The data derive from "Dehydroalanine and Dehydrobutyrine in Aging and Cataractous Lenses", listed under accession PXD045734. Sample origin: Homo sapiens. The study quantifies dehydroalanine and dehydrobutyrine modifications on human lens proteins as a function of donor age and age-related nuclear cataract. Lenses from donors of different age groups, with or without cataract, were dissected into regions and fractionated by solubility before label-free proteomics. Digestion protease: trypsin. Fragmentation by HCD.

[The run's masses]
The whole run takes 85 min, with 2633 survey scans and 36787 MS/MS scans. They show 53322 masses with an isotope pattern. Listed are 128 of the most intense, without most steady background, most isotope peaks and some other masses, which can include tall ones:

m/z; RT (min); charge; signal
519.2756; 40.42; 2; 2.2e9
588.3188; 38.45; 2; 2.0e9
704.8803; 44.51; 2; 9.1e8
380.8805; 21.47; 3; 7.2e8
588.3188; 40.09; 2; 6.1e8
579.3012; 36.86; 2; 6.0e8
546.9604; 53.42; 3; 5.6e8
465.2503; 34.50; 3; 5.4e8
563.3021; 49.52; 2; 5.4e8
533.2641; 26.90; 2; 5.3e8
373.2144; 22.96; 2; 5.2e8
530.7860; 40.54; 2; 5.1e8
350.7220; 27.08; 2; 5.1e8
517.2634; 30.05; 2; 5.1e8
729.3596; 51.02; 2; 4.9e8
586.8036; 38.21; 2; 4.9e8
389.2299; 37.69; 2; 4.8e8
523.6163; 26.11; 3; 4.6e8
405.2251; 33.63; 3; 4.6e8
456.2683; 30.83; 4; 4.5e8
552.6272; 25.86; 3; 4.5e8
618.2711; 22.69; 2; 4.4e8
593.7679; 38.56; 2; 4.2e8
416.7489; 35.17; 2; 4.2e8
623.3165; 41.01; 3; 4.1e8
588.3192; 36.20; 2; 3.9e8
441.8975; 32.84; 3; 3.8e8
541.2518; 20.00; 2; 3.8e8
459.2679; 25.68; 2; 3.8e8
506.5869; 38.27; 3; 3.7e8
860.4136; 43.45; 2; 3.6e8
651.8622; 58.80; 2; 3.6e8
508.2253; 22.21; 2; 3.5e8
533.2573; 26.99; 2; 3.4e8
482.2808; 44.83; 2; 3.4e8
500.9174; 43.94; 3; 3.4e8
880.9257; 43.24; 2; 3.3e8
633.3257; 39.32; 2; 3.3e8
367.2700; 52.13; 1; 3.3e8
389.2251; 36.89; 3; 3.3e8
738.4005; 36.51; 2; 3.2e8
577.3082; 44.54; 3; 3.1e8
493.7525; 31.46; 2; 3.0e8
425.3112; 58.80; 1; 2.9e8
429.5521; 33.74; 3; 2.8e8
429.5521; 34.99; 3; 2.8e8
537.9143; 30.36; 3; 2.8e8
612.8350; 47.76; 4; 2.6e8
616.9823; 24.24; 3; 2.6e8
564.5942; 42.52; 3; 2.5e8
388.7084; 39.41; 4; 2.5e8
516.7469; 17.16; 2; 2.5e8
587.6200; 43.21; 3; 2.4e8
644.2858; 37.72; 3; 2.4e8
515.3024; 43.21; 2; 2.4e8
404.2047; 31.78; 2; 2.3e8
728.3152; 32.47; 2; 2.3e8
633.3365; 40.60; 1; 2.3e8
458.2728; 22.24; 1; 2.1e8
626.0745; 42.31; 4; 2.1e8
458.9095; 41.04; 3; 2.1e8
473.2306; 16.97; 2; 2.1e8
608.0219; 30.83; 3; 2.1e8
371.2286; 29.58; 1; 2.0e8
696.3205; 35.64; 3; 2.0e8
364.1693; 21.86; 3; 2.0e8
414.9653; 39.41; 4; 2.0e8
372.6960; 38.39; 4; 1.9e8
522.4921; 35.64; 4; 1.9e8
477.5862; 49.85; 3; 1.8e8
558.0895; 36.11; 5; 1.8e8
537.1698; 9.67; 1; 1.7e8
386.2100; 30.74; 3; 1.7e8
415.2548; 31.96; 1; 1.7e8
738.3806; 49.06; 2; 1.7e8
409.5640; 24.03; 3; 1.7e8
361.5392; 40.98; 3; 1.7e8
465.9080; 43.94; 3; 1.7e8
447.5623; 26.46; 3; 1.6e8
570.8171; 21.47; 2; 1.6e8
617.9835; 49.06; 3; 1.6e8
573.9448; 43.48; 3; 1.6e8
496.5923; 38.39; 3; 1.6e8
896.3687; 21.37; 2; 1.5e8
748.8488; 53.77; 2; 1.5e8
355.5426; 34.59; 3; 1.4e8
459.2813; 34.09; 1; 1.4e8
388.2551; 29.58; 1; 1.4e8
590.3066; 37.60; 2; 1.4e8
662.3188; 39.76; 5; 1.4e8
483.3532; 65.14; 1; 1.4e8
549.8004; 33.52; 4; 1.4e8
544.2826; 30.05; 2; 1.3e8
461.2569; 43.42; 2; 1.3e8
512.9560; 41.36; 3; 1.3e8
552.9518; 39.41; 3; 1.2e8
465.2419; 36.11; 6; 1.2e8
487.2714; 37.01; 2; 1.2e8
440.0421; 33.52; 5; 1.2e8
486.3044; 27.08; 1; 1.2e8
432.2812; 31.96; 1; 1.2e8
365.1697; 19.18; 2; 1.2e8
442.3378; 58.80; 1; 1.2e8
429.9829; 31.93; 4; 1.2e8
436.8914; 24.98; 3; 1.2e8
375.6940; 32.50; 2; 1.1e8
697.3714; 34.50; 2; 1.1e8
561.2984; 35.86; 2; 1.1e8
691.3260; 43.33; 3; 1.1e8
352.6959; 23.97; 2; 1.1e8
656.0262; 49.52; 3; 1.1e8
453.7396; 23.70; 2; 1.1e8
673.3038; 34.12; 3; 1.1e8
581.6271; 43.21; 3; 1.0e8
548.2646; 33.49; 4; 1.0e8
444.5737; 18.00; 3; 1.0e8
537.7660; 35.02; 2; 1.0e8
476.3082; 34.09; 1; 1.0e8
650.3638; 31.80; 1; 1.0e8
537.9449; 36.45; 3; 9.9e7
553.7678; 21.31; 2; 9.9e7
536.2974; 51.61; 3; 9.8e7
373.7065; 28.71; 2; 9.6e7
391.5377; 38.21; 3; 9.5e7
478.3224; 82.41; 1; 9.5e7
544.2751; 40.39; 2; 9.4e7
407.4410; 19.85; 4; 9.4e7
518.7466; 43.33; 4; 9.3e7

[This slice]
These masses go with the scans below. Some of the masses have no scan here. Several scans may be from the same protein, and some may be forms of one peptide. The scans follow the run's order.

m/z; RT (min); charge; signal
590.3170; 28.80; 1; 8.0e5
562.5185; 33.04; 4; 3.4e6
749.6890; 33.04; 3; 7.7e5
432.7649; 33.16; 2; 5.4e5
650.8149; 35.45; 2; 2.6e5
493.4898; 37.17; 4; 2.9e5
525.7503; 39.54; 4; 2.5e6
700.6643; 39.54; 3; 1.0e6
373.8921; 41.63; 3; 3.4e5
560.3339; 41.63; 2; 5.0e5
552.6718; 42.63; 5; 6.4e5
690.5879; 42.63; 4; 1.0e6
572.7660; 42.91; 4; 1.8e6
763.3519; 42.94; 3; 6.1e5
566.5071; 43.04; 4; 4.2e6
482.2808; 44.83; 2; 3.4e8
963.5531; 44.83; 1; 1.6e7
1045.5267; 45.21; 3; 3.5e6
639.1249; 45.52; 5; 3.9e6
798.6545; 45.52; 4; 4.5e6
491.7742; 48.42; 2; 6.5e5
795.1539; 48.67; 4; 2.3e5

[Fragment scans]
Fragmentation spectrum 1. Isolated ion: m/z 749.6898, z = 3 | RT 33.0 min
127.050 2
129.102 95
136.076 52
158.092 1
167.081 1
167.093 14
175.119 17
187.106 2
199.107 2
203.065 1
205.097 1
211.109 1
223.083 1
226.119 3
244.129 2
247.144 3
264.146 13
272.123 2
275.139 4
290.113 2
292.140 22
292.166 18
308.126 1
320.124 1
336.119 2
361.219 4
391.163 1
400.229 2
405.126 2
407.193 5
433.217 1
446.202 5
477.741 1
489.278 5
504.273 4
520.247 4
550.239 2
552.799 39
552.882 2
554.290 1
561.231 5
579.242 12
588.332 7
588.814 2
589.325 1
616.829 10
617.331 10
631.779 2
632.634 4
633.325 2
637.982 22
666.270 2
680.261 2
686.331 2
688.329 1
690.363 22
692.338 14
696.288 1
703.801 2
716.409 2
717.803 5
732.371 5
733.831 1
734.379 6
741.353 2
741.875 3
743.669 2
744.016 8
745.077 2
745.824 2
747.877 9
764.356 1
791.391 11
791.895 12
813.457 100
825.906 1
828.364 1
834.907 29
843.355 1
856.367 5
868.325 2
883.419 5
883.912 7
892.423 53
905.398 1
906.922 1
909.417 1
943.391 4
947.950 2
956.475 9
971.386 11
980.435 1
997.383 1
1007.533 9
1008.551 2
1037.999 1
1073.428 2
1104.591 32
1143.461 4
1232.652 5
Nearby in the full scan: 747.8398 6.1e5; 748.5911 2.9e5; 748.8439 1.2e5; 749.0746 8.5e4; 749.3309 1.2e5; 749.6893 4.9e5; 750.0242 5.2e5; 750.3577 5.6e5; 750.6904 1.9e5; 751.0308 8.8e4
Possible identities: {"GDYKDSSDFGAPH[Carbamidomethyl]PQVQSVR": 0.90}
Protein: Beta-crystallin B2 (CRYBB2, P43320)
Fragment ions: 136.076 immonium Y, 158.092 y1-NH3, 175.119 y1, 187.106 internal SV, 203.065 internal DS, 205.097 internal FG, 226.119 internal PQ, 244.129 internal KD, 264.146 internal PH[Carbamidomethyl]-CO, 292.140 internal PH[Carbamidomethyl], 292.166 internal YK, 308.126 a3, 320.124 internal DFG, 336.119 b3, 361.219 y3, 391.163 internal DFGA, 405.126 internal DSSD, 407.193 internal DYK, 446.202 b4-H2O, 489.278 y4, 504.273 y8²⁺, 552.799 y9²⁺, 561.231 b5-H2O, 579.242 b5, 616.829 y11²⁺, 617.331 y11²⁺ M+1, 637.982 y17³⁺, 666.270 b6, 690.363 y12²⁺, 692.338 y18³⁺, 716.409 y6, 717.803 b13²⁺, 744.016 precursor-NH3³⁺, 747.877 y13²⁺, 791.391 y14²⁺, 791.895 y14²⁺ M+1, 813.457 y7, 825.906 y15-H2O²⁺, 834.907 y15²⁺, 868.325 b8, 883.419 y16-H2O²⁺, 883.912 y16-NH3²⁺, 892.423 y16²⁺, 947.950 y17-NH3²⁺, 956.475 y17²⁺, 997.383 b9-H2O, 1007.533 y8, 1037.999 y18²⁺, 1104.591 y9, 1143.461 b11, 1232.652 y11

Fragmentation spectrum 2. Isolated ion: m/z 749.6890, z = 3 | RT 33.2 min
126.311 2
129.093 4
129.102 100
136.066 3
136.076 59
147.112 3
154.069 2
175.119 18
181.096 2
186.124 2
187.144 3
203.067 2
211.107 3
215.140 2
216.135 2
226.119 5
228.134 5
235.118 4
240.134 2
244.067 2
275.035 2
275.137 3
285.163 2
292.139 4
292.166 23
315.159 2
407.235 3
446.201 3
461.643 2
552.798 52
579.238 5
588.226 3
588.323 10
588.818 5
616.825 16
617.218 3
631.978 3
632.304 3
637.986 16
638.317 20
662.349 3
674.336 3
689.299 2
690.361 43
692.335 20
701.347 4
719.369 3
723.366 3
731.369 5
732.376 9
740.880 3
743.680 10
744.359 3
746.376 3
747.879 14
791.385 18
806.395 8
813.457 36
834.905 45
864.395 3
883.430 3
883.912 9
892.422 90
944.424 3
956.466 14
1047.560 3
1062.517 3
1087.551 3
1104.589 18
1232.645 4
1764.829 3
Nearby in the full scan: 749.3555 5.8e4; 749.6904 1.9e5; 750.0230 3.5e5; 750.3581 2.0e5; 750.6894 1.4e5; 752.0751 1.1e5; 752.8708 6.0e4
The same precursor as scan 1 and at about the same time. Shared peaks include that scan's y11²⁺, y12²⁺, y13²⁺, y14²⁺, y15²⁺, y16²⁺, y17²⁺ and y18³⁺.
Possible identities: {"GDYKDSSDFGAPH[Carbamidomethyl]PQVQSVR": 0.75}
Protein: Beta-crystallin B2 (CRYBB2, P43320), if the peptide is right
Fragment ions: 136.076 immonium Y, 175.119 y1, 203.067 internal DS, 226.119 internal PQ, 228.134 internal QV, 292.139 internal PH[Carbamidomethyl], 292.166 internal YK, 407.235 y7²⁺, 446.201 b4-H2O, 552.798 y9²⁺, 579.238 b5, 588.323 y10²⁺, 616.825 y11²⁺, 690.361 y12²⁺, 692.335 y18³⁺, 743.680 precursor-H2O³⁺, 747.879 y13²⁺, 791.385 y14²⁺, 813.457 y7, 834.905 y15²⁺, 883.912 y16-NH3²⁺, 892.422 y16²⁺, 956.466 y17²⁺, 1087.551 y9-NH3, 1104.589 y9, 1232.645 y11

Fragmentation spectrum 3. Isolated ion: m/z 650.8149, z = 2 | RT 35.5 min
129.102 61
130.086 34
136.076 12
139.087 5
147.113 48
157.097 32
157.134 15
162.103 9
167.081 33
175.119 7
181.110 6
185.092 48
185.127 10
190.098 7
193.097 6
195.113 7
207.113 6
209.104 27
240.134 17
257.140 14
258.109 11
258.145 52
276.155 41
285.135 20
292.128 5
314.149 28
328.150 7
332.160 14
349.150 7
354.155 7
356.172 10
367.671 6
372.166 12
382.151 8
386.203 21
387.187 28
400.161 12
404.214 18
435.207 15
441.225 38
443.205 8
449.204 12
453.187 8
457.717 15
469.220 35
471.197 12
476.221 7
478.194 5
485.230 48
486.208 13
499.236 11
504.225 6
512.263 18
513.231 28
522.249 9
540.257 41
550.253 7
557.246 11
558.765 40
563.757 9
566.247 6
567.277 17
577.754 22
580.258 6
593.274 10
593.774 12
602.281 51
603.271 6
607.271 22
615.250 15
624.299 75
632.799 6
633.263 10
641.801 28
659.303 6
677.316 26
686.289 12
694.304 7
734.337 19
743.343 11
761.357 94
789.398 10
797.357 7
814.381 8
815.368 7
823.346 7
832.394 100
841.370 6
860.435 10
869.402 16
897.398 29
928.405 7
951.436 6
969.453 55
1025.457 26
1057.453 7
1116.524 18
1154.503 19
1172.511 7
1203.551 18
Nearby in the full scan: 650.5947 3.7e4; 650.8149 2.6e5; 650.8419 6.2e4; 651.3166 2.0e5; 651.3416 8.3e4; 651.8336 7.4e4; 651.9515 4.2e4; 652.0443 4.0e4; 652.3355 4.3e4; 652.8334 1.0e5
Possible identities: {"PSFHAHGYQEK": 0.99}
Protein: Beta-crystallin B2 (CRYBB2, P43320)
Fragment ions: 129.102 y1-H2O, 130.086 y1-NH3, 136.076 immonium Y, 147.113 y1, 157.097 a2, 167.081 b2-H2O, 181.110 internal HA-CO, 185.092 b2, 209.104 internal HA, 257.140 internal FH-CO, 258.109 internal QE, 258.145 y2-H2O, 276.155 y2, 285.135 internal FH, 292.128 internal YQ, 314.149 b3-H2O, 332.160 b3, 349.150 internal GYQ, 354.155 internal SFH-H2O, 356.172 internal FHA, 367.671 b7²⁺, 372.166 internal SFH, 386.203 y3-H2O, 387.187 y3-NH3, 404.214 y3, 441.225 a4, 443.205 internal SFHA, 449.204 b8²⁺, 469.220 b4, 476.221 y8-H2O²⁺, 478.194 internal GYQE, 485.230 y8²⁺, 486.208 internal HGYQ, 504.225 b9-H2O²⁺, 512.263 a5, 513.231 b9²⁺, 522.249 b5-H2O, 540.257 b5, 550.253 y4-NH3, 558.765 y9²⁺, 567.277 y4, 577.754 b10²⁺, 593.274 y10-H2O²⁺, 593.774 y10-H2O²⁺ M+1, 602.281 y10²⁺, 607.271 y5-NH3, 624.299 y5, 641.801 precursor-H2O²⁺, 659.303 b6-H2O, 677.316 b6, 734.337 b7, 743.343 y6-H2O, 761.357 y6, 814.381 y7-H2O, 815.368 y7-NH3, 832.394 y7, 869.402 a8, 897.398 b8, 951.436 y8-H2O, 969.453 y8, 1025.457 b9, 1116.524 y9, 1154.503 b10, 1203.551 y10

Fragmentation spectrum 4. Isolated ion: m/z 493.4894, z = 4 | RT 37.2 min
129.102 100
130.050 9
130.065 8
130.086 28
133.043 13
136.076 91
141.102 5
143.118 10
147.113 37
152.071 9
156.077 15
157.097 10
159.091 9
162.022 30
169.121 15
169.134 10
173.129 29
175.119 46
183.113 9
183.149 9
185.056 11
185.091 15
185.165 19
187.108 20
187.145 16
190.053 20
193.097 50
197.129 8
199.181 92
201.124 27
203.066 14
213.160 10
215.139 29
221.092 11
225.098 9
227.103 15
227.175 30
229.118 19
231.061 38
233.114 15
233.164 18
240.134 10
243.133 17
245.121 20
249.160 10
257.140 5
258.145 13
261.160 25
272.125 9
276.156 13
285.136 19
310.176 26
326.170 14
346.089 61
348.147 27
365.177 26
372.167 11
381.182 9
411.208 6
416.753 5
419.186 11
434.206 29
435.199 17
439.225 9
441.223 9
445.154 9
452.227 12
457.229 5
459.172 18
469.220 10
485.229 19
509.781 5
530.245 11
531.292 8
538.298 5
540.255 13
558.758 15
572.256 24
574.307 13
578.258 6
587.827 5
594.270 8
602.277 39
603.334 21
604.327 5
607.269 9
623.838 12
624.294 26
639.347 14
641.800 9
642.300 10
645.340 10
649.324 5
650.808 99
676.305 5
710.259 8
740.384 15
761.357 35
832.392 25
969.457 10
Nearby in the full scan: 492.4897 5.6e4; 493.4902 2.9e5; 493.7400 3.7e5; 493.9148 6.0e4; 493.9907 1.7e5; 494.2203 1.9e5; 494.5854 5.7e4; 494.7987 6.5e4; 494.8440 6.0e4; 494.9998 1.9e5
Relative to scan 3, the neutral mass is about 670.31 Da heavier. The peaks in common include scan 3's y2, y5, y6, y7, y8, y8²⁺, y9²⁺ and y10²⁺.
Possible identities: {"IIDDDVPSFHAHGYQEK": 0.99}
Protein: Beta-crystallin B2 (CRYBB2, P43320)
Fragment ions: 129.102 y1-H2O, 130.086 y1-NH3, 136.076 immonium Y, 147.113 y1, 199.181 a2, 227.175 b2, 258.145 y2-H2O, 276.156 y2, 346.089 internal DDD, 372.167 internal SFH, 381.182 y6²⁺, 434.206 y11³⁺, 445.154 internal DDDV, 457.229 b4, 459.172 internal IDDD, 469.220 internal PSFH, 485.229 y8²⁺, 540.255 internal PSFHA, 558.758 y9²⁺, 572.256 b5, 602.277 y10²⁺, 607.269 y5-NH3, 624.294 y5, 641.800 y11-H2O²⁺, 642.300 y11-NH3²⁺, 650.808 y11²⁺, 761.357 y6, 832.392 y7, 969.457 y8

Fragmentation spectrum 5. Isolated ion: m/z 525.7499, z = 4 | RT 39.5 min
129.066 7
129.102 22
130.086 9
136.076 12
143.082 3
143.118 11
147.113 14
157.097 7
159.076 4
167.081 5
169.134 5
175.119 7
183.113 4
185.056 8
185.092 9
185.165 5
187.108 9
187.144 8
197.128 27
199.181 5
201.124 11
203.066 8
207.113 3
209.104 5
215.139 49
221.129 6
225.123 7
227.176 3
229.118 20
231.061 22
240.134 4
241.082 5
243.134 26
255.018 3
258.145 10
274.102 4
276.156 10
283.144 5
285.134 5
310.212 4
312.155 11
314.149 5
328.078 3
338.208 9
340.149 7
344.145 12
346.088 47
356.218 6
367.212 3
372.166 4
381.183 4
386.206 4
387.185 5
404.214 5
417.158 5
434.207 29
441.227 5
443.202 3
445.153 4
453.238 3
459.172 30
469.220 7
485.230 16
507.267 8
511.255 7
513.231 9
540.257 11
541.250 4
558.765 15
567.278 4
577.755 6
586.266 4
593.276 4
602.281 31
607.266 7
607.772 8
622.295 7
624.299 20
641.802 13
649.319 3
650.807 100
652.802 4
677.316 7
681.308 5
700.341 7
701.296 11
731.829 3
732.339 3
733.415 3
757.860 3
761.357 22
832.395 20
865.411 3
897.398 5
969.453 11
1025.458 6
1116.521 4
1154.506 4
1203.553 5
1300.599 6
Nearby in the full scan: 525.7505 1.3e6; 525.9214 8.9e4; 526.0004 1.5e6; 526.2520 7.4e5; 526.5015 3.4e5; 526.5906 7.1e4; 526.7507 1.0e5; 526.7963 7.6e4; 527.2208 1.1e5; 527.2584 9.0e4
Against scan 4, the neutral mass is about 129.04 Da heavier. The peaks in common include scan 4's y6²⁺, y7, y8, y8²⁺, y9²⁺, y10²⁺, y11²⁺ and y11³⁺. Shifted by that mass: scan 4's b2 to 356.218 (b3 here), b4 to 586.266 (b5 here), b5 to 701.296 (b6 here).
Possible identities: {"EIIDDDVPSFHAHGYQEK": 0.99}
Protein: Beta-crystallin B2 (CRYBB2, P43320)
Fragment ions: 129.102 y1-H2O, 130.086 y1-NH3, 136.076 immonium Y, 147.113 y1, 157.097 internal PS-CO, 167.081 internal PS-H2O, 169.134 internal VP-CO, 185.092 internal PS, 197.128 internal VP, 199.181 internal II-CO, 201.124 internal ID-CO, 203.066 internal DD-CO, 209.104 internal HA, 215.139 a2, 225.123 b2-H2O, 227.176 internal II, 229.118 internal ID, 231.061 internal DD, 243.134 b2, 258.145 y2-H2O, 276.156 y2, 285.134 internal FH, 312.155 internal DVP, 338.208 b3-H2O, 344.145 internal IDD, 346.088 internal DDD, 356.218 b3, 372.166 internal SFH, 381.183 y6²⁺, 386.206 y3-H2O, 387.185 y3-NH3, 404.214 y3, 434.207 y11³⁺, 443.202 internal SFHA, 445.153 internal DDDV, 453.238 b4-H2O, 459.172 internal IDDD, 469.220 internal PSFH, 485.230 y8²⁺, 540.257 internal PSFHA, 558.765 y9²⁺, 567.278 y4, 586.266 b5, 593.276 y10-H2O²⁺, 602.281 y10²⁺, 607.266 y5-NH3, 624.299 y5, 641.802 y11-H2O²⁺, 650.807 y11²⁺, 677.316 internal PSFHAH, 700.341 y12²⁺, 701.296 b6, 757.860 y13²⁺, 761.357 y6, 832.395 y7, 969.453 y8, 1116.521 y9, 1203.553 y10, 1300.599 y11

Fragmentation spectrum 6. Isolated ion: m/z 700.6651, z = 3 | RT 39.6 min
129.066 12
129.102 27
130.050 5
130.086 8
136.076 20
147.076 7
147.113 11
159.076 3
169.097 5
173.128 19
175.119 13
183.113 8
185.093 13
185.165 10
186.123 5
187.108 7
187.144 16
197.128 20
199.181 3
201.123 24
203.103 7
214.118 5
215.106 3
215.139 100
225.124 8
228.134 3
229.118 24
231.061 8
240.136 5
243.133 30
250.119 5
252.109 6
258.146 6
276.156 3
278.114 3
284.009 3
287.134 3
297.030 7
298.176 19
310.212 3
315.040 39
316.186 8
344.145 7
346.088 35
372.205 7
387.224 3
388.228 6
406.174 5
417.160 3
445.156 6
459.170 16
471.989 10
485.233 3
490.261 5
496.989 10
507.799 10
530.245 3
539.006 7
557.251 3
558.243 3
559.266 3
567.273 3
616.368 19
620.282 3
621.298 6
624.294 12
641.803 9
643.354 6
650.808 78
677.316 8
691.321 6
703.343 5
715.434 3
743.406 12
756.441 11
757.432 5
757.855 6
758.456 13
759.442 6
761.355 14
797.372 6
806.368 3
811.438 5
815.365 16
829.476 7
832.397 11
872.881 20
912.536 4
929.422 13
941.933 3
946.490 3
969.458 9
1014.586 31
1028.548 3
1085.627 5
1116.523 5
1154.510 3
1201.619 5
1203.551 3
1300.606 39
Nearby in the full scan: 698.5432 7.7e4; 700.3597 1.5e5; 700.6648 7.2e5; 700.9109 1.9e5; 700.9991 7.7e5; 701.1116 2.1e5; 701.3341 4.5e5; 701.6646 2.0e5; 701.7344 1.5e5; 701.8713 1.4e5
Same neutral mass as scan 5, at another charge and at about the same time. Recurring here: scan 5's y7, y8, y8²⁺, y9, y10, y11, y11²⁺ and y13²⁺.
Possible identities: {"EIIDDDVPSFHAHGYQEK": 0.99}
Protein: Beta-crystallin B2 (CRYBB2, P43320)
Fragment ions: 129.102 y1-H2O, 130.086 y1-NH3, 136.076 immonium Y, 147.113 y1, 215.139 a2, 225.124 b2-H2O, 243.133 b2, 258.146 y2-H2O, 276.156 y2, 344.145 internal IDD, 346.088 internal DDD, 445.156 internal DDDV, 459.170 internal IDDD, 485.233 y8²⁺, 567.273 y4, 624.294 y5, 641.803 y11-H2O²⁺, 650.808 y11²⁺, 677.316 internal PSFHAH, 757.855 y13²⁺, 761.355 y6, 806.368 y14-H2O²⁺, 815.365 y14²⁺, 832.397 y7, 872.881 y15²⁺, 929.422 y16²⁺, 969.458 y8, 1116.523 y9, 1203.551 y10, 1300.606 y11

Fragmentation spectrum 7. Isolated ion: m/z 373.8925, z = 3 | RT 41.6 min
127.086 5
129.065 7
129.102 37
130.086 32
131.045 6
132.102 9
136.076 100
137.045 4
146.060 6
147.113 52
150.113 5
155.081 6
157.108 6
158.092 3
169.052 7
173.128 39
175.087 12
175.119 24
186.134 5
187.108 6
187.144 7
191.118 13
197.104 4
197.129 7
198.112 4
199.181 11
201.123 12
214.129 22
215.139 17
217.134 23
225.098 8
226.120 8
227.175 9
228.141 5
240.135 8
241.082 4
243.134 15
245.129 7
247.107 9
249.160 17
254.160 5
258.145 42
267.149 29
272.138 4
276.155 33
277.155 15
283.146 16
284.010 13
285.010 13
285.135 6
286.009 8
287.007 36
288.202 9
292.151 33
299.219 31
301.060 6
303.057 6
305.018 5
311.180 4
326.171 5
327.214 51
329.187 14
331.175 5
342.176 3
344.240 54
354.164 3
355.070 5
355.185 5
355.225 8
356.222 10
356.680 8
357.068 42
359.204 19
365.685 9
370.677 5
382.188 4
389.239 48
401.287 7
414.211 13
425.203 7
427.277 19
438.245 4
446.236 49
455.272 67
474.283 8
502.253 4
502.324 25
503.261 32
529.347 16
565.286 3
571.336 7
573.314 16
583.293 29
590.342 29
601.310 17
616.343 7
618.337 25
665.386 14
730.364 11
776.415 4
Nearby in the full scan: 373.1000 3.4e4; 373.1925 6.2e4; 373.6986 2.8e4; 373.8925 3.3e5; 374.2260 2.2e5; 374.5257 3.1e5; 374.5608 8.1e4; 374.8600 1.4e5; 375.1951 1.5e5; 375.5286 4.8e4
Possible identities: {"RGLQYLLEK": 0.99}
Protein: Beta-crystallin B2 (CRYBB2, P43320)
Fragment ions: 129.102 y1-H2O, 130.086 y1-NH3, 136.076 immonium Y, 147.113 y1, 186.134 a2, 197.104 b2-NH3, 214.129 b2, 228.141 b4²⁺, 258.145 y2-H2O, 276.155 y2, 299.219 a3, 327.214 b3, 389.239 y3, 427.277 a4, 438.245 b4-NH3, 455.272 b4, 502.324 y4, 590.342 a5, 601.310 b5-NH3, 618.337 b5, 665.386 y5, 776.415 y6-NH3

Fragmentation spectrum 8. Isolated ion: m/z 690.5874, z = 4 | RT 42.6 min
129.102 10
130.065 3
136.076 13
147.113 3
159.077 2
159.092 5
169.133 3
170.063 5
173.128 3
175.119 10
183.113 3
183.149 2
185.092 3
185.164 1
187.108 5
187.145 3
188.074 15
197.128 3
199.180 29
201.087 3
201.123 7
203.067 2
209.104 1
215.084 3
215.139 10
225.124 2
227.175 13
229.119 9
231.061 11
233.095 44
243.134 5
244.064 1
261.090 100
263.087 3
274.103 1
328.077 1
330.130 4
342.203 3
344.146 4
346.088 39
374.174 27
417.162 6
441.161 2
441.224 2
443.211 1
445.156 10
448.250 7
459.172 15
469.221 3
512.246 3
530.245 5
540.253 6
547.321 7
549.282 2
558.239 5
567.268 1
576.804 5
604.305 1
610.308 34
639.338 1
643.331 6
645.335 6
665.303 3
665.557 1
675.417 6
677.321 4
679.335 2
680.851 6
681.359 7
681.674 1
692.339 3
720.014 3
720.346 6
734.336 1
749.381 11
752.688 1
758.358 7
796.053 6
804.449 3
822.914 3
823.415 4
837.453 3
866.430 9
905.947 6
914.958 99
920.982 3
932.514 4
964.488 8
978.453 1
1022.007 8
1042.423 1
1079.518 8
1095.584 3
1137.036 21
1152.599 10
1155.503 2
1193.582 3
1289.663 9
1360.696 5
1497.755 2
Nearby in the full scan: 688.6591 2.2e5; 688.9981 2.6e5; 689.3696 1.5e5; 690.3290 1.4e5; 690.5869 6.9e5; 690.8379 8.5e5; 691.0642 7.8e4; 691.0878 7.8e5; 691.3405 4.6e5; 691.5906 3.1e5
Possible identities: {"MEIIDDDVPSFHAHGYQEKVSSVR": 0.99}
Protein: Beta-crystallin B2 (CRYBB2, P43320)
Fragment ions: 136.076 immonium Y, 169.133 internal VP-CO, 175.119 y1, 185.092 internal PS, 187.108 internal VS, 197.128 internal VP, 199.180 internal II-CO, 201.123 internal ID-CO, 203.067 internal DD-CO, 209.104 internal HA, 215.139 internal EI-CO, 225.124 internal EI-H2O, 227.175 internal II, 229.119 internal ID, 231.061 internal DD, 233.095 a2, 243.134 internal EI, 261.090 b2, 330.130 internal DDV, 342.203 internal IID, 344.146 internal IDD, 346.088 internal DDD, 374.174 b3, 445.156 internal DDDV, 448.250 y4, 459.172 internal IDDD, 469.221 internal PSFH, 540.253 internal PSFHA, 547.321 y5, 576.804 y10²⁺, 610.308 y16³⁺, 643.331 y17³⁺, 645.335 y11²⁺, 675.417 y6, 680.851 y12²⁺, 681.359 y12²⁺ M+1, 681.674 y18³⁺, 720.014 y19³⁺, 720.346 y19³⁺ M+1, 749.381 y13²⁺, 758.358 y20³⁺, 796.053 y21³⁺, 804.449 y7, 822.914 y14²⁺, 823.415 y14²⁺ M+1, 866.430 y15²⁺, 905.947 y16-H2O²⁺, 914.958 y16²⁺, 932.514 y8, 964.488 y17²⁺, 1022.007 y18²⁺, 1079.518 y19²⁺, 1095.584 y9, 1137.036 y20²⁺, 1152.599 y10, 1193.582 y21²⁺, 1289.663 y11, 1360.696 y12, 1497.755 y13

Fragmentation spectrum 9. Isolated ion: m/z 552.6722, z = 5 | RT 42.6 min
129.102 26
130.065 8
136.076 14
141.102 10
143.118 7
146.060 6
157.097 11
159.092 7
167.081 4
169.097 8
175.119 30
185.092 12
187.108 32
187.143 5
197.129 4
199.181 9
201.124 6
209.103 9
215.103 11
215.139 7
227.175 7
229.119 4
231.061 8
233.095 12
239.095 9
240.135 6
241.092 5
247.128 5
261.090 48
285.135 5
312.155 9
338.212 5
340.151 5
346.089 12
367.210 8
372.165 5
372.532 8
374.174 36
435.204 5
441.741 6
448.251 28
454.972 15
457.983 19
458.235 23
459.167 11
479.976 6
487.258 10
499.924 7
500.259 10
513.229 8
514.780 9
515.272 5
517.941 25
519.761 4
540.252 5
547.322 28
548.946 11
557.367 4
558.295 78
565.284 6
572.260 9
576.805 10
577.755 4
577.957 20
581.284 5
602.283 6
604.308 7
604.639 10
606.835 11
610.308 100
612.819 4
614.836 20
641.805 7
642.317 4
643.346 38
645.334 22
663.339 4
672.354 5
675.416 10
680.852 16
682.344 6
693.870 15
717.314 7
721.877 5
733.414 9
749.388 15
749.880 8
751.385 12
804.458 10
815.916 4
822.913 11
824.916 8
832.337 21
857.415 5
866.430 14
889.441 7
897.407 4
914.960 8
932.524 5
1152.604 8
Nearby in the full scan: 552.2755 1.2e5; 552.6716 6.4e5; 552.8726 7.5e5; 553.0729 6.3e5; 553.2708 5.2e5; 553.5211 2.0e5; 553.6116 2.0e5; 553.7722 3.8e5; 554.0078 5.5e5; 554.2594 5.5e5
Same neutral mass as scan 8, in a different charge state and at about the same time. Recurring here: that scan's y10²⁺, y11²⁺, y12²⁺, y13²⁺, y14²⁺, y15²⁺, y16²⁺ and y16³⁺.
Possible identities: {"MEIIDDDVPSFHAHGYQEKVSSVR": 0.99}
Protein: Beta-crystallin B2 (CRYBB2, P43320)
Fragment ions: 136.076 immonium Y, 157.097 internal PS-CO, 167.081 internal PS-H2O, 169.097 internal VS-H2O, 175.119 y1, 185.092 internal PS, 187.108 internal VS, 197.129 internal VP, 199.181 internal II-CO, 201.124 internal ID-CO, 209.103 internal HA, 215.103 internal DV, 227.175 internal II, 229.119 internal ID, 231.061 internal DD, 233.095 a2, 261.090 b2, 285.135 internal FH, 312.155 internal DVP, 338.212 y6²⁺, 346.089 internal DDD, 372.165 internal SFH, 374.174 b3, 448.251 y4, 487.258 b4, 499.924 y13³⁺, 500.259 y13³⁺ M+1, 547.322 y5, 548.946 y14³⁺, 576.805 y10²⁺, 577.957 y15³⁺, 602.283 b5, 610.308 y16³⁺, 645.334 y11²⁺, 675.416 y6, 680.852 y12²⁺, 717.314 b6, 749.388 y13²⁺, 804.458 y7, 822.913 y14²⁺, 832.337 b7, 866.430 y15²⁺, 914.960 y16²⁺, 932.524 y8, 1152.604 y10

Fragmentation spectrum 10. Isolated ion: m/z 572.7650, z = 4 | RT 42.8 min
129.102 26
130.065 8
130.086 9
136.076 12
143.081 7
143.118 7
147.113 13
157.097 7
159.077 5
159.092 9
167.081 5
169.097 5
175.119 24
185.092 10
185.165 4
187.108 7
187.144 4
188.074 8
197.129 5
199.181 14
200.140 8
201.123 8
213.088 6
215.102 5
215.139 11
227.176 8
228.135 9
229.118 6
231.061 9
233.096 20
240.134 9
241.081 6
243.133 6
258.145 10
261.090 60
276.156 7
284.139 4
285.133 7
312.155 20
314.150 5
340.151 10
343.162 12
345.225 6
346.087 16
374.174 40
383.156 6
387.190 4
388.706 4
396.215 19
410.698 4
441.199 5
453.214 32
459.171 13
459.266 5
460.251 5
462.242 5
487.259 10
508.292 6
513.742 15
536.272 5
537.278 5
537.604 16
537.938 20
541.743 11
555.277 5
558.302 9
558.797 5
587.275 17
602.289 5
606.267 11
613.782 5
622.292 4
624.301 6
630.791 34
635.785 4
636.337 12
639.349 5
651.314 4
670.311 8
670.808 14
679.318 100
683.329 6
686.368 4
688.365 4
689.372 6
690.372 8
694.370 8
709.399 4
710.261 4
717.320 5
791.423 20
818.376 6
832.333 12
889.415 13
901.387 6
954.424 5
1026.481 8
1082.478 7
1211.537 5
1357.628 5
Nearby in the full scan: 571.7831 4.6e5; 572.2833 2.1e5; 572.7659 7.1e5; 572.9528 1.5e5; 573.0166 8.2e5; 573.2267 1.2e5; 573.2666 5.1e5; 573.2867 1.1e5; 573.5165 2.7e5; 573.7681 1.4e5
Compared with scan 6, this peptide measures about 188.06 Da heavier. Shared peaks include scan 6's y1, y2 and y5.
Possible identities: {"MEIIDDDVPSFHAH[Carbamidomethyl]GYQEK": 0.90}
Protein: Beta-crystallin B2 (CRYBB2, P43320)
Fragment ions: 129.102 y1-H2O, 130.086 y1-NH3, 136.076 immonium Y, 147.113 y1, 157.097 internal PS-CO, 167.081 internal PS-H2O, 185.092 internal PS, 187.108 internal DV-CO, 197.129 internal VP, 199.181 internal II-CO, 201.123 internal ID-CO, 215.102 internal DV, 215.139 internal EI-CO, 227.176 internal II, 229.118 internal ID, 231.061 internal DD, 233.096 a2, 243.133 internal EI, 258.145 y2-H2O, 261.090 b2, 276.156 y2, 284.139 y4²⁺, 285.133 internal FH, 312.155 internal DVP, 346.087 internal DDD, 374.174 b3, 387.190 y3-NH3, 453.214 y11³⁺, 459.171 internal IDDD, 459.266 a4, 487.259 b4, 513.742 y8²⁺, 587.275 y9²⁺, 602.289 b5, 624.301 y5, 630.791 y10²⁺, 670.311 y11-H2O²⁺, 670.808 y11-NH3²⁺, 679.318 y11²⁺, 717.320 b6, 818.376 y6, 832.333 b7, 889.415 y7, 901.387 y15²⁺, 1026.481 y8, 1357.628 y11

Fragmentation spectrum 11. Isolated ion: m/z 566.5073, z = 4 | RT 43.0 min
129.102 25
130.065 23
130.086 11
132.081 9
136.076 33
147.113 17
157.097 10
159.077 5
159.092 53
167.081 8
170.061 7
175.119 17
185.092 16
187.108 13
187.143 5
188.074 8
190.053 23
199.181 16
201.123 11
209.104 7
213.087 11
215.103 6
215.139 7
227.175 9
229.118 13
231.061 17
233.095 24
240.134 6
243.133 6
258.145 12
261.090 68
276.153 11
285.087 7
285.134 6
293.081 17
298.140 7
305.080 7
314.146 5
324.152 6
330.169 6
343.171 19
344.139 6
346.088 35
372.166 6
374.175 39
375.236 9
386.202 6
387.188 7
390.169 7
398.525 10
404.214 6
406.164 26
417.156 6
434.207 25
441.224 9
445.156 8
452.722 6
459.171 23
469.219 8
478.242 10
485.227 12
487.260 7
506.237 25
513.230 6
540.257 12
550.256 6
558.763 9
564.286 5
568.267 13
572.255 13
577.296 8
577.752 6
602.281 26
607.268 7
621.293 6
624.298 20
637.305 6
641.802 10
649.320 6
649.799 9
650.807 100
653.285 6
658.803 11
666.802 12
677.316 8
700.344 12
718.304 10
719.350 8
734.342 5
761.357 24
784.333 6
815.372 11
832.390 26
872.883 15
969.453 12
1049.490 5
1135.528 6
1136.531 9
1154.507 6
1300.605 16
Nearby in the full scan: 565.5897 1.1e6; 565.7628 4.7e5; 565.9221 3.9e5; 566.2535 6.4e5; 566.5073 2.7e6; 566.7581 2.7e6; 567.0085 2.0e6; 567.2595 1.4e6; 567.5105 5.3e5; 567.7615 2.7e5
Relative to scan 10, the neutral mass is about 25.03 Da lighter. Recurring here: that scan's y1, y2 and y5.
Possible identities: {"M[Dioxidation]EIIDDDVPSFHAHGYQEK": 0.80}
Protein: Beta-crystallin B2 (CRYBB2, P43320), if the peptide is right
Fragment ions: 129.102 y1-H2O, 130.086 y1-NH3, 136.076 immonium Y, 147.113 y1, 258.145 y2-H2O, 276.153 y2, 293.081 b2, 346.088 internal DDD, 372.166 internal SFH, 386.202 y3-H2O, 387.188 y3-NH3, 404.214 y3, 406.164 b3, 434.207 y11³⁺, 445.156 internal DDDV, 459.171 internal IDDD, 469.219 internal PSFH, 485.227 y8²⁺, 540.257 internal PSFHA, 550.256 y4-NH3, 558.763 y9²⁺, 602.281 y10²⁺, 607.268 y5-NH3, 624.298 y5, 641.802 y11-H2O²⁺, 650.807 y11²⁺, 677.316 internal PSFHAH, 700.344 y12²⁺, 761.357 y6, 815.372 y14²⁺, 832.390 y7, 872.883 y15²⁺, 969.453 y8, 1300.605 y11

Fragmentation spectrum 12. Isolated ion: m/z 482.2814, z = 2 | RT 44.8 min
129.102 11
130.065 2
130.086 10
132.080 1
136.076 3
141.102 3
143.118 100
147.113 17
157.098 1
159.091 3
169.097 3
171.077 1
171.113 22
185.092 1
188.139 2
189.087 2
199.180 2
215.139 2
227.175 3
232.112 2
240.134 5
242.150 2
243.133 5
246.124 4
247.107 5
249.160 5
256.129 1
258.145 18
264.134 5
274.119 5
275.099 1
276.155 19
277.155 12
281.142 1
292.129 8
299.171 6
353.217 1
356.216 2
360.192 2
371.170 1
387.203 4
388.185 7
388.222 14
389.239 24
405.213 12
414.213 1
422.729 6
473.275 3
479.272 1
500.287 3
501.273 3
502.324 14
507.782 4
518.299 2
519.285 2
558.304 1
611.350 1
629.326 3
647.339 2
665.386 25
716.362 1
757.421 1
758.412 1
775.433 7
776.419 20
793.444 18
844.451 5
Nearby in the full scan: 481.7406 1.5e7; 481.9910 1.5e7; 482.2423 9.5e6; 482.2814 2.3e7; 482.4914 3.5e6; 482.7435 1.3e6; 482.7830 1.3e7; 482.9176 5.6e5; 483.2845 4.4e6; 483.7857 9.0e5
Against scan 7, the neutral mass is about 156.11 Da lighter. Recurring here: that scan's y1, y2, y3, y4 and y5. Shifted by that mass: that scan's b3 to 171.113 (b2 here), b4 to 299.171 (b3 here).
Possible identities: {"GLQYLLEK": 0.99}
Protein: Beta-crystallin B2 (CRYBB2, P43320)
Fragment ions: 129.102 y1-H2O, 130.086 y1-NH3, 136.076 immonium Y, 143.118 a2, 147.113 y1, 171.113 b2, 199.180 internal LL-CO, 215.139 internal LE-CO, 227.175 internal LL, 242.150 internal LQ, 243.133 internal LE, 249.160 internal YL-CO, 258.145 y2-H2O, 264.134 internal QY-CO, 276.155 y2, 277.155 internal YL, 292.129 internal QY, 299.171 b3, 356.216 internal LLE, 388.222 y6-H2O²⁺, 389.239 y3, 405.213 internal LQY, 473.275 precursor-H2O²⁺, 502.324 y4, 518.299 internal LQYL, 665.386 y5, 775.433 y6-H2O, 776.419 y6-NH3, 793.444 y6

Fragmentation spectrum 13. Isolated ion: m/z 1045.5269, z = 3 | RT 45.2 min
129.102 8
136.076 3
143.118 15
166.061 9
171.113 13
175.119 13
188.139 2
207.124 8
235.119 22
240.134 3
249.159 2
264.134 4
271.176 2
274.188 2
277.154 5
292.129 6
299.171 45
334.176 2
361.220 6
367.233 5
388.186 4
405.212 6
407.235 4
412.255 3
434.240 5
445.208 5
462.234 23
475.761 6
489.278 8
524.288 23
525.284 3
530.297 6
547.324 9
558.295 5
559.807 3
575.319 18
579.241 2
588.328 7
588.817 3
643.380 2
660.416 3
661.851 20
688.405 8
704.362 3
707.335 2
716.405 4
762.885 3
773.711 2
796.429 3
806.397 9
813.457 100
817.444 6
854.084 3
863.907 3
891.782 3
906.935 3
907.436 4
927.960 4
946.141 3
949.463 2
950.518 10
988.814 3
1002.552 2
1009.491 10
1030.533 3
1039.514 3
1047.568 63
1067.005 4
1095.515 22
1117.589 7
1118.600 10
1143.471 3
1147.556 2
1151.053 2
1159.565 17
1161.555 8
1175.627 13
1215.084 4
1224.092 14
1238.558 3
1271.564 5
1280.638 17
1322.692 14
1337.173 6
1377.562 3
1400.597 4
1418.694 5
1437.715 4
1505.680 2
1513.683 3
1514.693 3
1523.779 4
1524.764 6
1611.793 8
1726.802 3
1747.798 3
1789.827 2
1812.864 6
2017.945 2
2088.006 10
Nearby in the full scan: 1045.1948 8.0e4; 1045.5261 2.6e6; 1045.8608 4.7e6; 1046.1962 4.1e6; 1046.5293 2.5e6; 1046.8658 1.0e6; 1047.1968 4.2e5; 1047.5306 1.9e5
Compared with scan 1, this peptide measures about 887.51 Da heavier. Recurring here: that scan's y1, y3, y4, y6 and y7. Shifted by that mass, divided by the ion's charge: that scan's b13²⁺ to 1161.555 (b21²⁺ here).
Possible identities: {"GLQYLLEKGDYKDSSDFGAPHPQVQSVR": 0.99}
Protein: Beta-crystallin B2 (CRYBB2, P43320)
Fragment ions: 136.076 immonium Y, 143.118 a2, 171.113 b2, 175.119 y1, 207.124 internal PH-CO, 235.119 internal PH, 249.159 internal YL-CO, 264.134 internal QY-CO, 271.176 a3, 274.188 y2, 277.154 internal YL, 292.129 internal QY, 299.171 b3, 361.220 y3, 405.212 internal LQY, 407.235 y7²⁺, 434.240 a4, 445.208 b4-NH3, 462.234 b4, 475.761 y8²⁺, 489.278 y4, 524.288 y9²⁺, 547.324 a5, 558.295 b5-NH3, 559.807 y10²⁺, 575.319 b5, 661.851 y12²⁺, 688.405 b6, 716.405 y6, 762.885 y14²⁺, 796.429 y7-NH3, 806.397 y15²⁺, 813.457 y7, 817.444 b7, 863.907 y16²⁺, 906.935 b16²⁺, 907.436 b16²⁺ M+1, 927.960 y17²⁺, 946.141 y25³⁺, 950.518 y8, 988.814 y26³⁺, 1002.552 b9, 1009.491 y18²⁺, 1030.533 y9-NH3, 1039.514 precursor-H2O³⁺, 1047.568 y9, 1067.005 y19²⁺, 1095.515 y20²⁺, 1117.589 b10, 1118.600 y10, 1151.053 y21-NH3²⁺, 1159.565 y21²⁺, 1161.555 b21²⁺, 1175.627 y11, 1215.084 y22-H2O²⁺, 1224.092 y22²⁺, 1322.692 y12, 1337.173 y24²⁺, 1418.694 y25²⁺, 1437.715 y13, 1523.779 b13, 1524.764 y14, 1611.793 y15, 1726.802 y16, 1812.864 b16, 2088.006 b19

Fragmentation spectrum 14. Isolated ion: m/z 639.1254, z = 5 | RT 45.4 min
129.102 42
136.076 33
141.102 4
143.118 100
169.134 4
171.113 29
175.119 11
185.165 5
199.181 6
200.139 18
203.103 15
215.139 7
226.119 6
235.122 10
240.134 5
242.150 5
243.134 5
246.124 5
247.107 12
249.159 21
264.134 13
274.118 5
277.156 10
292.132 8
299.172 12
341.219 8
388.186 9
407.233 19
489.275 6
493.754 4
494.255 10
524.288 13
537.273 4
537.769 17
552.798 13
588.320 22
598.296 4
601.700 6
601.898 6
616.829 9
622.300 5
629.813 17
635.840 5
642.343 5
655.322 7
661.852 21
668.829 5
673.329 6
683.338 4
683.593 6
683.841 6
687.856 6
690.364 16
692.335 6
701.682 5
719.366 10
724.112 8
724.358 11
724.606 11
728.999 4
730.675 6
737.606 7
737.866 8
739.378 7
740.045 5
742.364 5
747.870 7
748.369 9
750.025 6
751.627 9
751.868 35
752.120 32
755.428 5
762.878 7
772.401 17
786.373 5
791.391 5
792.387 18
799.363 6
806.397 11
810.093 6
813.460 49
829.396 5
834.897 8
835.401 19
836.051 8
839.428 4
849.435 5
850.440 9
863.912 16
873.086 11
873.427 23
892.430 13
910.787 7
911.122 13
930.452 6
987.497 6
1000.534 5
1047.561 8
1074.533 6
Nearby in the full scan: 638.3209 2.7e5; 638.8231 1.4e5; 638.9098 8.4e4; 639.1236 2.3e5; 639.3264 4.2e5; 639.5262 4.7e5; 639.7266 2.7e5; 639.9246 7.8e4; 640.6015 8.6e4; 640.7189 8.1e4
Possible identities: {"GLQYLLEK[Carbamidomethyl]GDYKDSSDFGAPHPQVQSVR": 0.25, "GLQYLLEKGDYK[Carbamidomethyl]DSSDFGAPHPQVQSVR": 0.25, "GLQYLLE[Carbamidomethyl]KGDYKDSSDFGAPHPQVQSVR": 0.10, "GLQYLLEKGD[Carbamidomethyl]YKDSSDFGAPHPQVQSVR": 0.10}
Same sequence; the site is what is uncertain.
Protein: Beta-crystallin B2 (CRYBB2, P43320), if the peptide is right
Fragment ions for the first candidate: 136.076 immonium Y, 143.118 a2, 171.113 b2, 175.119 y1, 226.119 internal GAP, 299.172 b3, 407.233 y7²⁺, 489.275 y4, 524.288 y9²⁺, 588.320 y11²⁺, 661.852 y12²⁺, 673.329 y18³⁺, 719.366 y13²⁺, 730.675 y20³⁺, 762.878 y14²⁺, 792.387 y21³⁺, 806.397 y15²⁺, 813.460 y7, 835.401 y22³⁺, 863.912 y16²⁺, 873.086 y23³⁺, 873.427 y23³⁺ M+1, 910.787 y24³⁺, 911.122 y24³⁺ M+1, 1047.561 y9

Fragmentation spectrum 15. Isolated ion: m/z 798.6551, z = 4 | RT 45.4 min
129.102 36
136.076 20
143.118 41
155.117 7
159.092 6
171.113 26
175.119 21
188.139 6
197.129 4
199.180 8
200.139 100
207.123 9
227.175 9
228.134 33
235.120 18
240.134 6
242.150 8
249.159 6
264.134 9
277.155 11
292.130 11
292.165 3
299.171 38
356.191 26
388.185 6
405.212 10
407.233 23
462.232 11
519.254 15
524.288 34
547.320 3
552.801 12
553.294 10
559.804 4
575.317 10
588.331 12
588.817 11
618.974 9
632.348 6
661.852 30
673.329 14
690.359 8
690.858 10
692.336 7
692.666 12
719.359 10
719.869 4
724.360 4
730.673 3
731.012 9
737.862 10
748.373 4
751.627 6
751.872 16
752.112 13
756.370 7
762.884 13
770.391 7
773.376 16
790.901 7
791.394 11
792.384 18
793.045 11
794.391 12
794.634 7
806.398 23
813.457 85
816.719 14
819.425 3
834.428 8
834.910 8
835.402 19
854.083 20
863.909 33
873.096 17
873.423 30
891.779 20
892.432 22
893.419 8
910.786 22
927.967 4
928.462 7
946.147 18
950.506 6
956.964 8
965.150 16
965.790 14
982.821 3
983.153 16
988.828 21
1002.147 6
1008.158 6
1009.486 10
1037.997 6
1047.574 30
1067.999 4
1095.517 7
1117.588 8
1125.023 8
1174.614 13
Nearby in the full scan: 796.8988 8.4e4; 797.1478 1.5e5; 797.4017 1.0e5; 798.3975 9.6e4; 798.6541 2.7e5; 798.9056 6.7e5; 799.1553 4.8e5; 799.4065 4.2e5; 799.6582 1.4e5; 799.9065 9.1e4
Possible identities: {"GLQYLLEK[Carbamidomethyl]GDYKDSSDFGAPHPQVQSVR": 0.30, "GLQYLLEKGDYK[Carbamidomethyl]DSSDFGAPHPQVQSVR": 0.15, "GLQYLLE[Carbamidomethyl]KGDYKDSSDFGAPHPQVQSVR": 0.15, "GLQYLLEKGD[Carbamidomethyl]YKDSSDFGAPHPQVQSVR": 0.05}
Same sequence; the site is what is uncertain.
Protein: Beta-crystallin B2 (CRYBB2, P43320), if the peptide is right
Fragment ions for the first candidate: 136.076 immonium Y, 143.118 a2, 171.113 b2, 175.119 y1, 199.180 internal LL-CO, 200.139 internal QV-CO, 207.123 internal PH-CO, 227.175 internal LL, 228.134 internal QV, 235.120 internal PH, 242.150 internal LQ, 249.159 internal YL-CO, 264.134 internal QY-CO, 277.155 internal YL, 292.130 internal QY, 292.165 internal YK, 299.171 b3, 356.191 internal QVQ, 405.212 internal LQY, 407.233 y7²⁺, 462.232 b4, 524.288 y9²⁺, 547.320 a5, 559.804 y10²⁺, 575.317 b5, 618.974 y17³⁺, 661.852 y12²⁺, 673.329 y18³⁺, 719.359 y13²⁺, 730.673 y20³⁺, 762.884 y14²⁺, 790.901 b13²⁺, 792.384 y21³⁺, 794.391 precursor-NH3⁴⁺, 806.398 y15²⁺, 813.457 y7, 834.428 b14²⁺, 835.402 y22³⁺, 863.909 y16²⁺, 873.096 y23³⁺, 873.423 y23³⁺ M+1, 910.786 y24³⁺, 927.967 y17²⁺, 928.462 y17²⁺ M+1, 950.506 y8, 965.150 y25³⁺, 1009.486 y18²⁺, 1047.574 y9, 1095.517 y20²⁺, 1174.614 b10

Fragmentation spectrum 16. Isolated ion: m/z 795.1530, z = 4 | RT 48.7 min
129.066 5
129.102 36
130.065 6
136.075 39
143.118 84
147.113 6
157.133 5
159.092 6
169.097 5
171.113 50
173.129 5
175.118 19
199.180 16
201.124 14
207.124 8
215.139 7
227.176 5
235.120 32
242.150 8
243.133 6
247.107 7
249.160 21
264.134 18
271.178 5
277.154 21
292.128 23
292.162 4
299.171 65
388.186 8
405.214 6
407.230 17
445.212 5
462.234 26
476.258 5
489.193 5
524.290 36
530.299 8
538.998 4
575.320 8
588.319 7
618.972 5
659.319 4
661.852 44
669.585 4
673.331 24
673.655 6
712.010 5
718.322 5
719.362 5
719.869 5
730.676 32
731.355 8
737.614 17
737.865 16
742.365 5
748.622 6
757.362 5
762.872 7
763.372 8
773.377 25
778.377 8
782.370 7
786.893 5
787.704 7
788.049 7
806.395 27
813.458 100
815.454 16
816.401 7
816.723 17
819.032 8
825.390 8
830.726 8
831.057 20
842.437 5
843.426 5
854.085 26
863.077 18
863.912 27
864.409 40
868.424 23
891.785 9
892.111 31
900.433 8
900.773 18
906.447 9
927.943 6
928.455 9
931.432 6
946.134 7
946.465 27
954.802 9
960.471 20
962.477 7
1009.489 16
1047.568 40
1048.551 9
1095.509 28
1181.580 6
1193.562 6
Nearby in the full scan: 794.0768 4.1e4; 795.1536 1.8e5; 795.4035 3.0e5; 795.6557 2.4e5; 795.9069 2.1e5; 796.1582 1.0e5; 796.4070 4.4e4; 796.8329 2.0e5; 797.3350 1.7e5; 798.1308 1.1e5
Compared with scan 13, this peptide measures about 43.02 Da heavier. The peaks in common include scan 13's y9²⁺, y12²⁺, y14²⁺, y15²⁺, y16²⁺, y17²⁺, y18²⁺ and y20²⁺. Shifted by that mass, divided by the ion's charge: that scan's b16²⁺ to 928.455, y25³⁺ to 960.471.
Possible identities: {"GLQYLLEK[Carbamyl]GDYKDSSDFGAPHPQVQSVR": 0.75}
Protein: Beta-crystallin B2 (CRYBB2, P43320), if the peptide is right
Fragment ions: 129.066 internal GA, 136.075 immonium Y, 143.118 a2, 169.097 internal AP, 171.113 b2, 175.118 y1, 199.180 internal LL-CO, 207.124 internal PH-CO, 215.139 internal LE-CO, 227.176 internal LL, 235.120 internal PH, 242.150 internal LQ, 243.133 internal LE, 249.160 internal YL-CO, 264.134 internal QY-CO, 271.178 a3, 277.154 internal YL, 292.128 internal QY, 299.171 b3, 405.214 internal LQY, 407.230 y7²⁺, 445.212 b4-NH3, 462.234 b4, 524.290 y9²⁺, 575.320 b5, 588.319 y11²⁺, 618.972 y17³⁺, 661.852 y12²⁺, 673.331 y18³⁺, 719.362 y13²⁺, 719.869 y13²⁺ M+1, 730.676 y20³⁺, 762.872 y14²⁺, 763.372 y14²⁺ M+1, 787.704 y21³⁺, 806.395 y15²⁺, 813.458 y7, 830.726 y22³⁺, 831.057 y22³⁺ M+1, 863.912 y16²⁺, 864.409 y16²⁺ M+1, 868.424 y23³⁺, 927.943 y17²⁺, 928.455 b16²⁺, 960.471 y25³⁺, 1009.489 y18²⁺, 1047.568 y9, 1095.509 y20²⁺

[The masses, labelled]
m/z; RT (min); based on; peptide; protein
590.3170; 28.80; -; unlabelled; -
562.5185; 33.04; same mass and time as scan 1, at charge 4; GDYKDSSDFGAPH[Carbamidomethyl]PQVQSVR; CRYBB2
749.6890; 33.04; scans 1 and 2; GDYKDSSDFGAPH[Carbamidomethyl]PQVQSVR; CRYBB2
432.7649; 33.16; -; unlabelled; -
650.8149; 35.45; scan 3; PSFHAHGYQEK; CRYBB2
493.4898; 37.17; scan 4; IIDDDVPSFHAHGYQEK; CRYBB2
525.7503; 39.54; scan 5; EIIDDDVPSFHAHGYQEK; CRYBB2
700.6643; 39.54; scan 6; EIIDDDVPSFHAHGYQEK; CRYBB2
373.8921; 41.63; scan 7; RGLQYLLEK; CRYBB2
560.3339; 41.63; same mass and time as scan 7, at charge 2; RGLQYLLEK; CRYBB2
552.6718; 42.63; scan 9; MEIIDDDVPSFHAHGYQEKVSSVR; CRYBB2
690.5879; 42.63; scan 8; MEIIDDDVPSFHAHGYQEKVSSVR; CRYBB2
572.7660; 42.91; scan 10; MEIIDDDVPSFHAH[Carbamidomethyl]GYQEK; CRYBB2
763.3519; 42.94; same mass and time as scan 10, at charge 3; MEIIDDDVPSFHAH[Carbamidomethyl]GYQEK; CRYBB2
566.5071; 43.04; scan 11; M[Dioxidation]EIIDDDVPSFHAHGYQEK (uncertain); CRYBB2, if the peptide is right
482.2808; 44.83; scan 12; GLQYLLEK; CRYBB2
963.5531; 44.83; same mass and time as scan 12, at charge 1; GLQYLLEK; CRYBB2
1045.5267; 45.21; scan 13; GLQYLLEKGDYKDSSDFGAPHPQVQSVR; CRYBB2
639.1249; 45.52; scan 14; GLQYLLEK[Carbamidomethyl]GDYKDSSDFGAPHPQVQSVR (only a guess); CRYBB2, if the peptide is right
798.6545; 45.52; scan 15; GLQYLLEK[Carbamidomethyl]GDYKDSSDFGAPHPQVQSVR (only a guess); CRYBB2, if the peptide is right
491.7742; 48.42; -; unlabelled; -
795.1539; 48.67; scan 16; GLQYLLEK[Carbamyl]GDYKDSSDFGAPHPQVQSVR (uncertain); CRYBB2, if the peptide is right

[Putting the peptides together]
- Scans 1, 3, 4, 5, 6, 7, 8, 9, 10, 12 and 13: 9 peptides of Beta-crystallin B2 (CRYBB2, P43320). These scans cover residues 122-145 and 160-188 of its 205 residues. Scans 2, 11, 14, 15 and 16 may belong here too.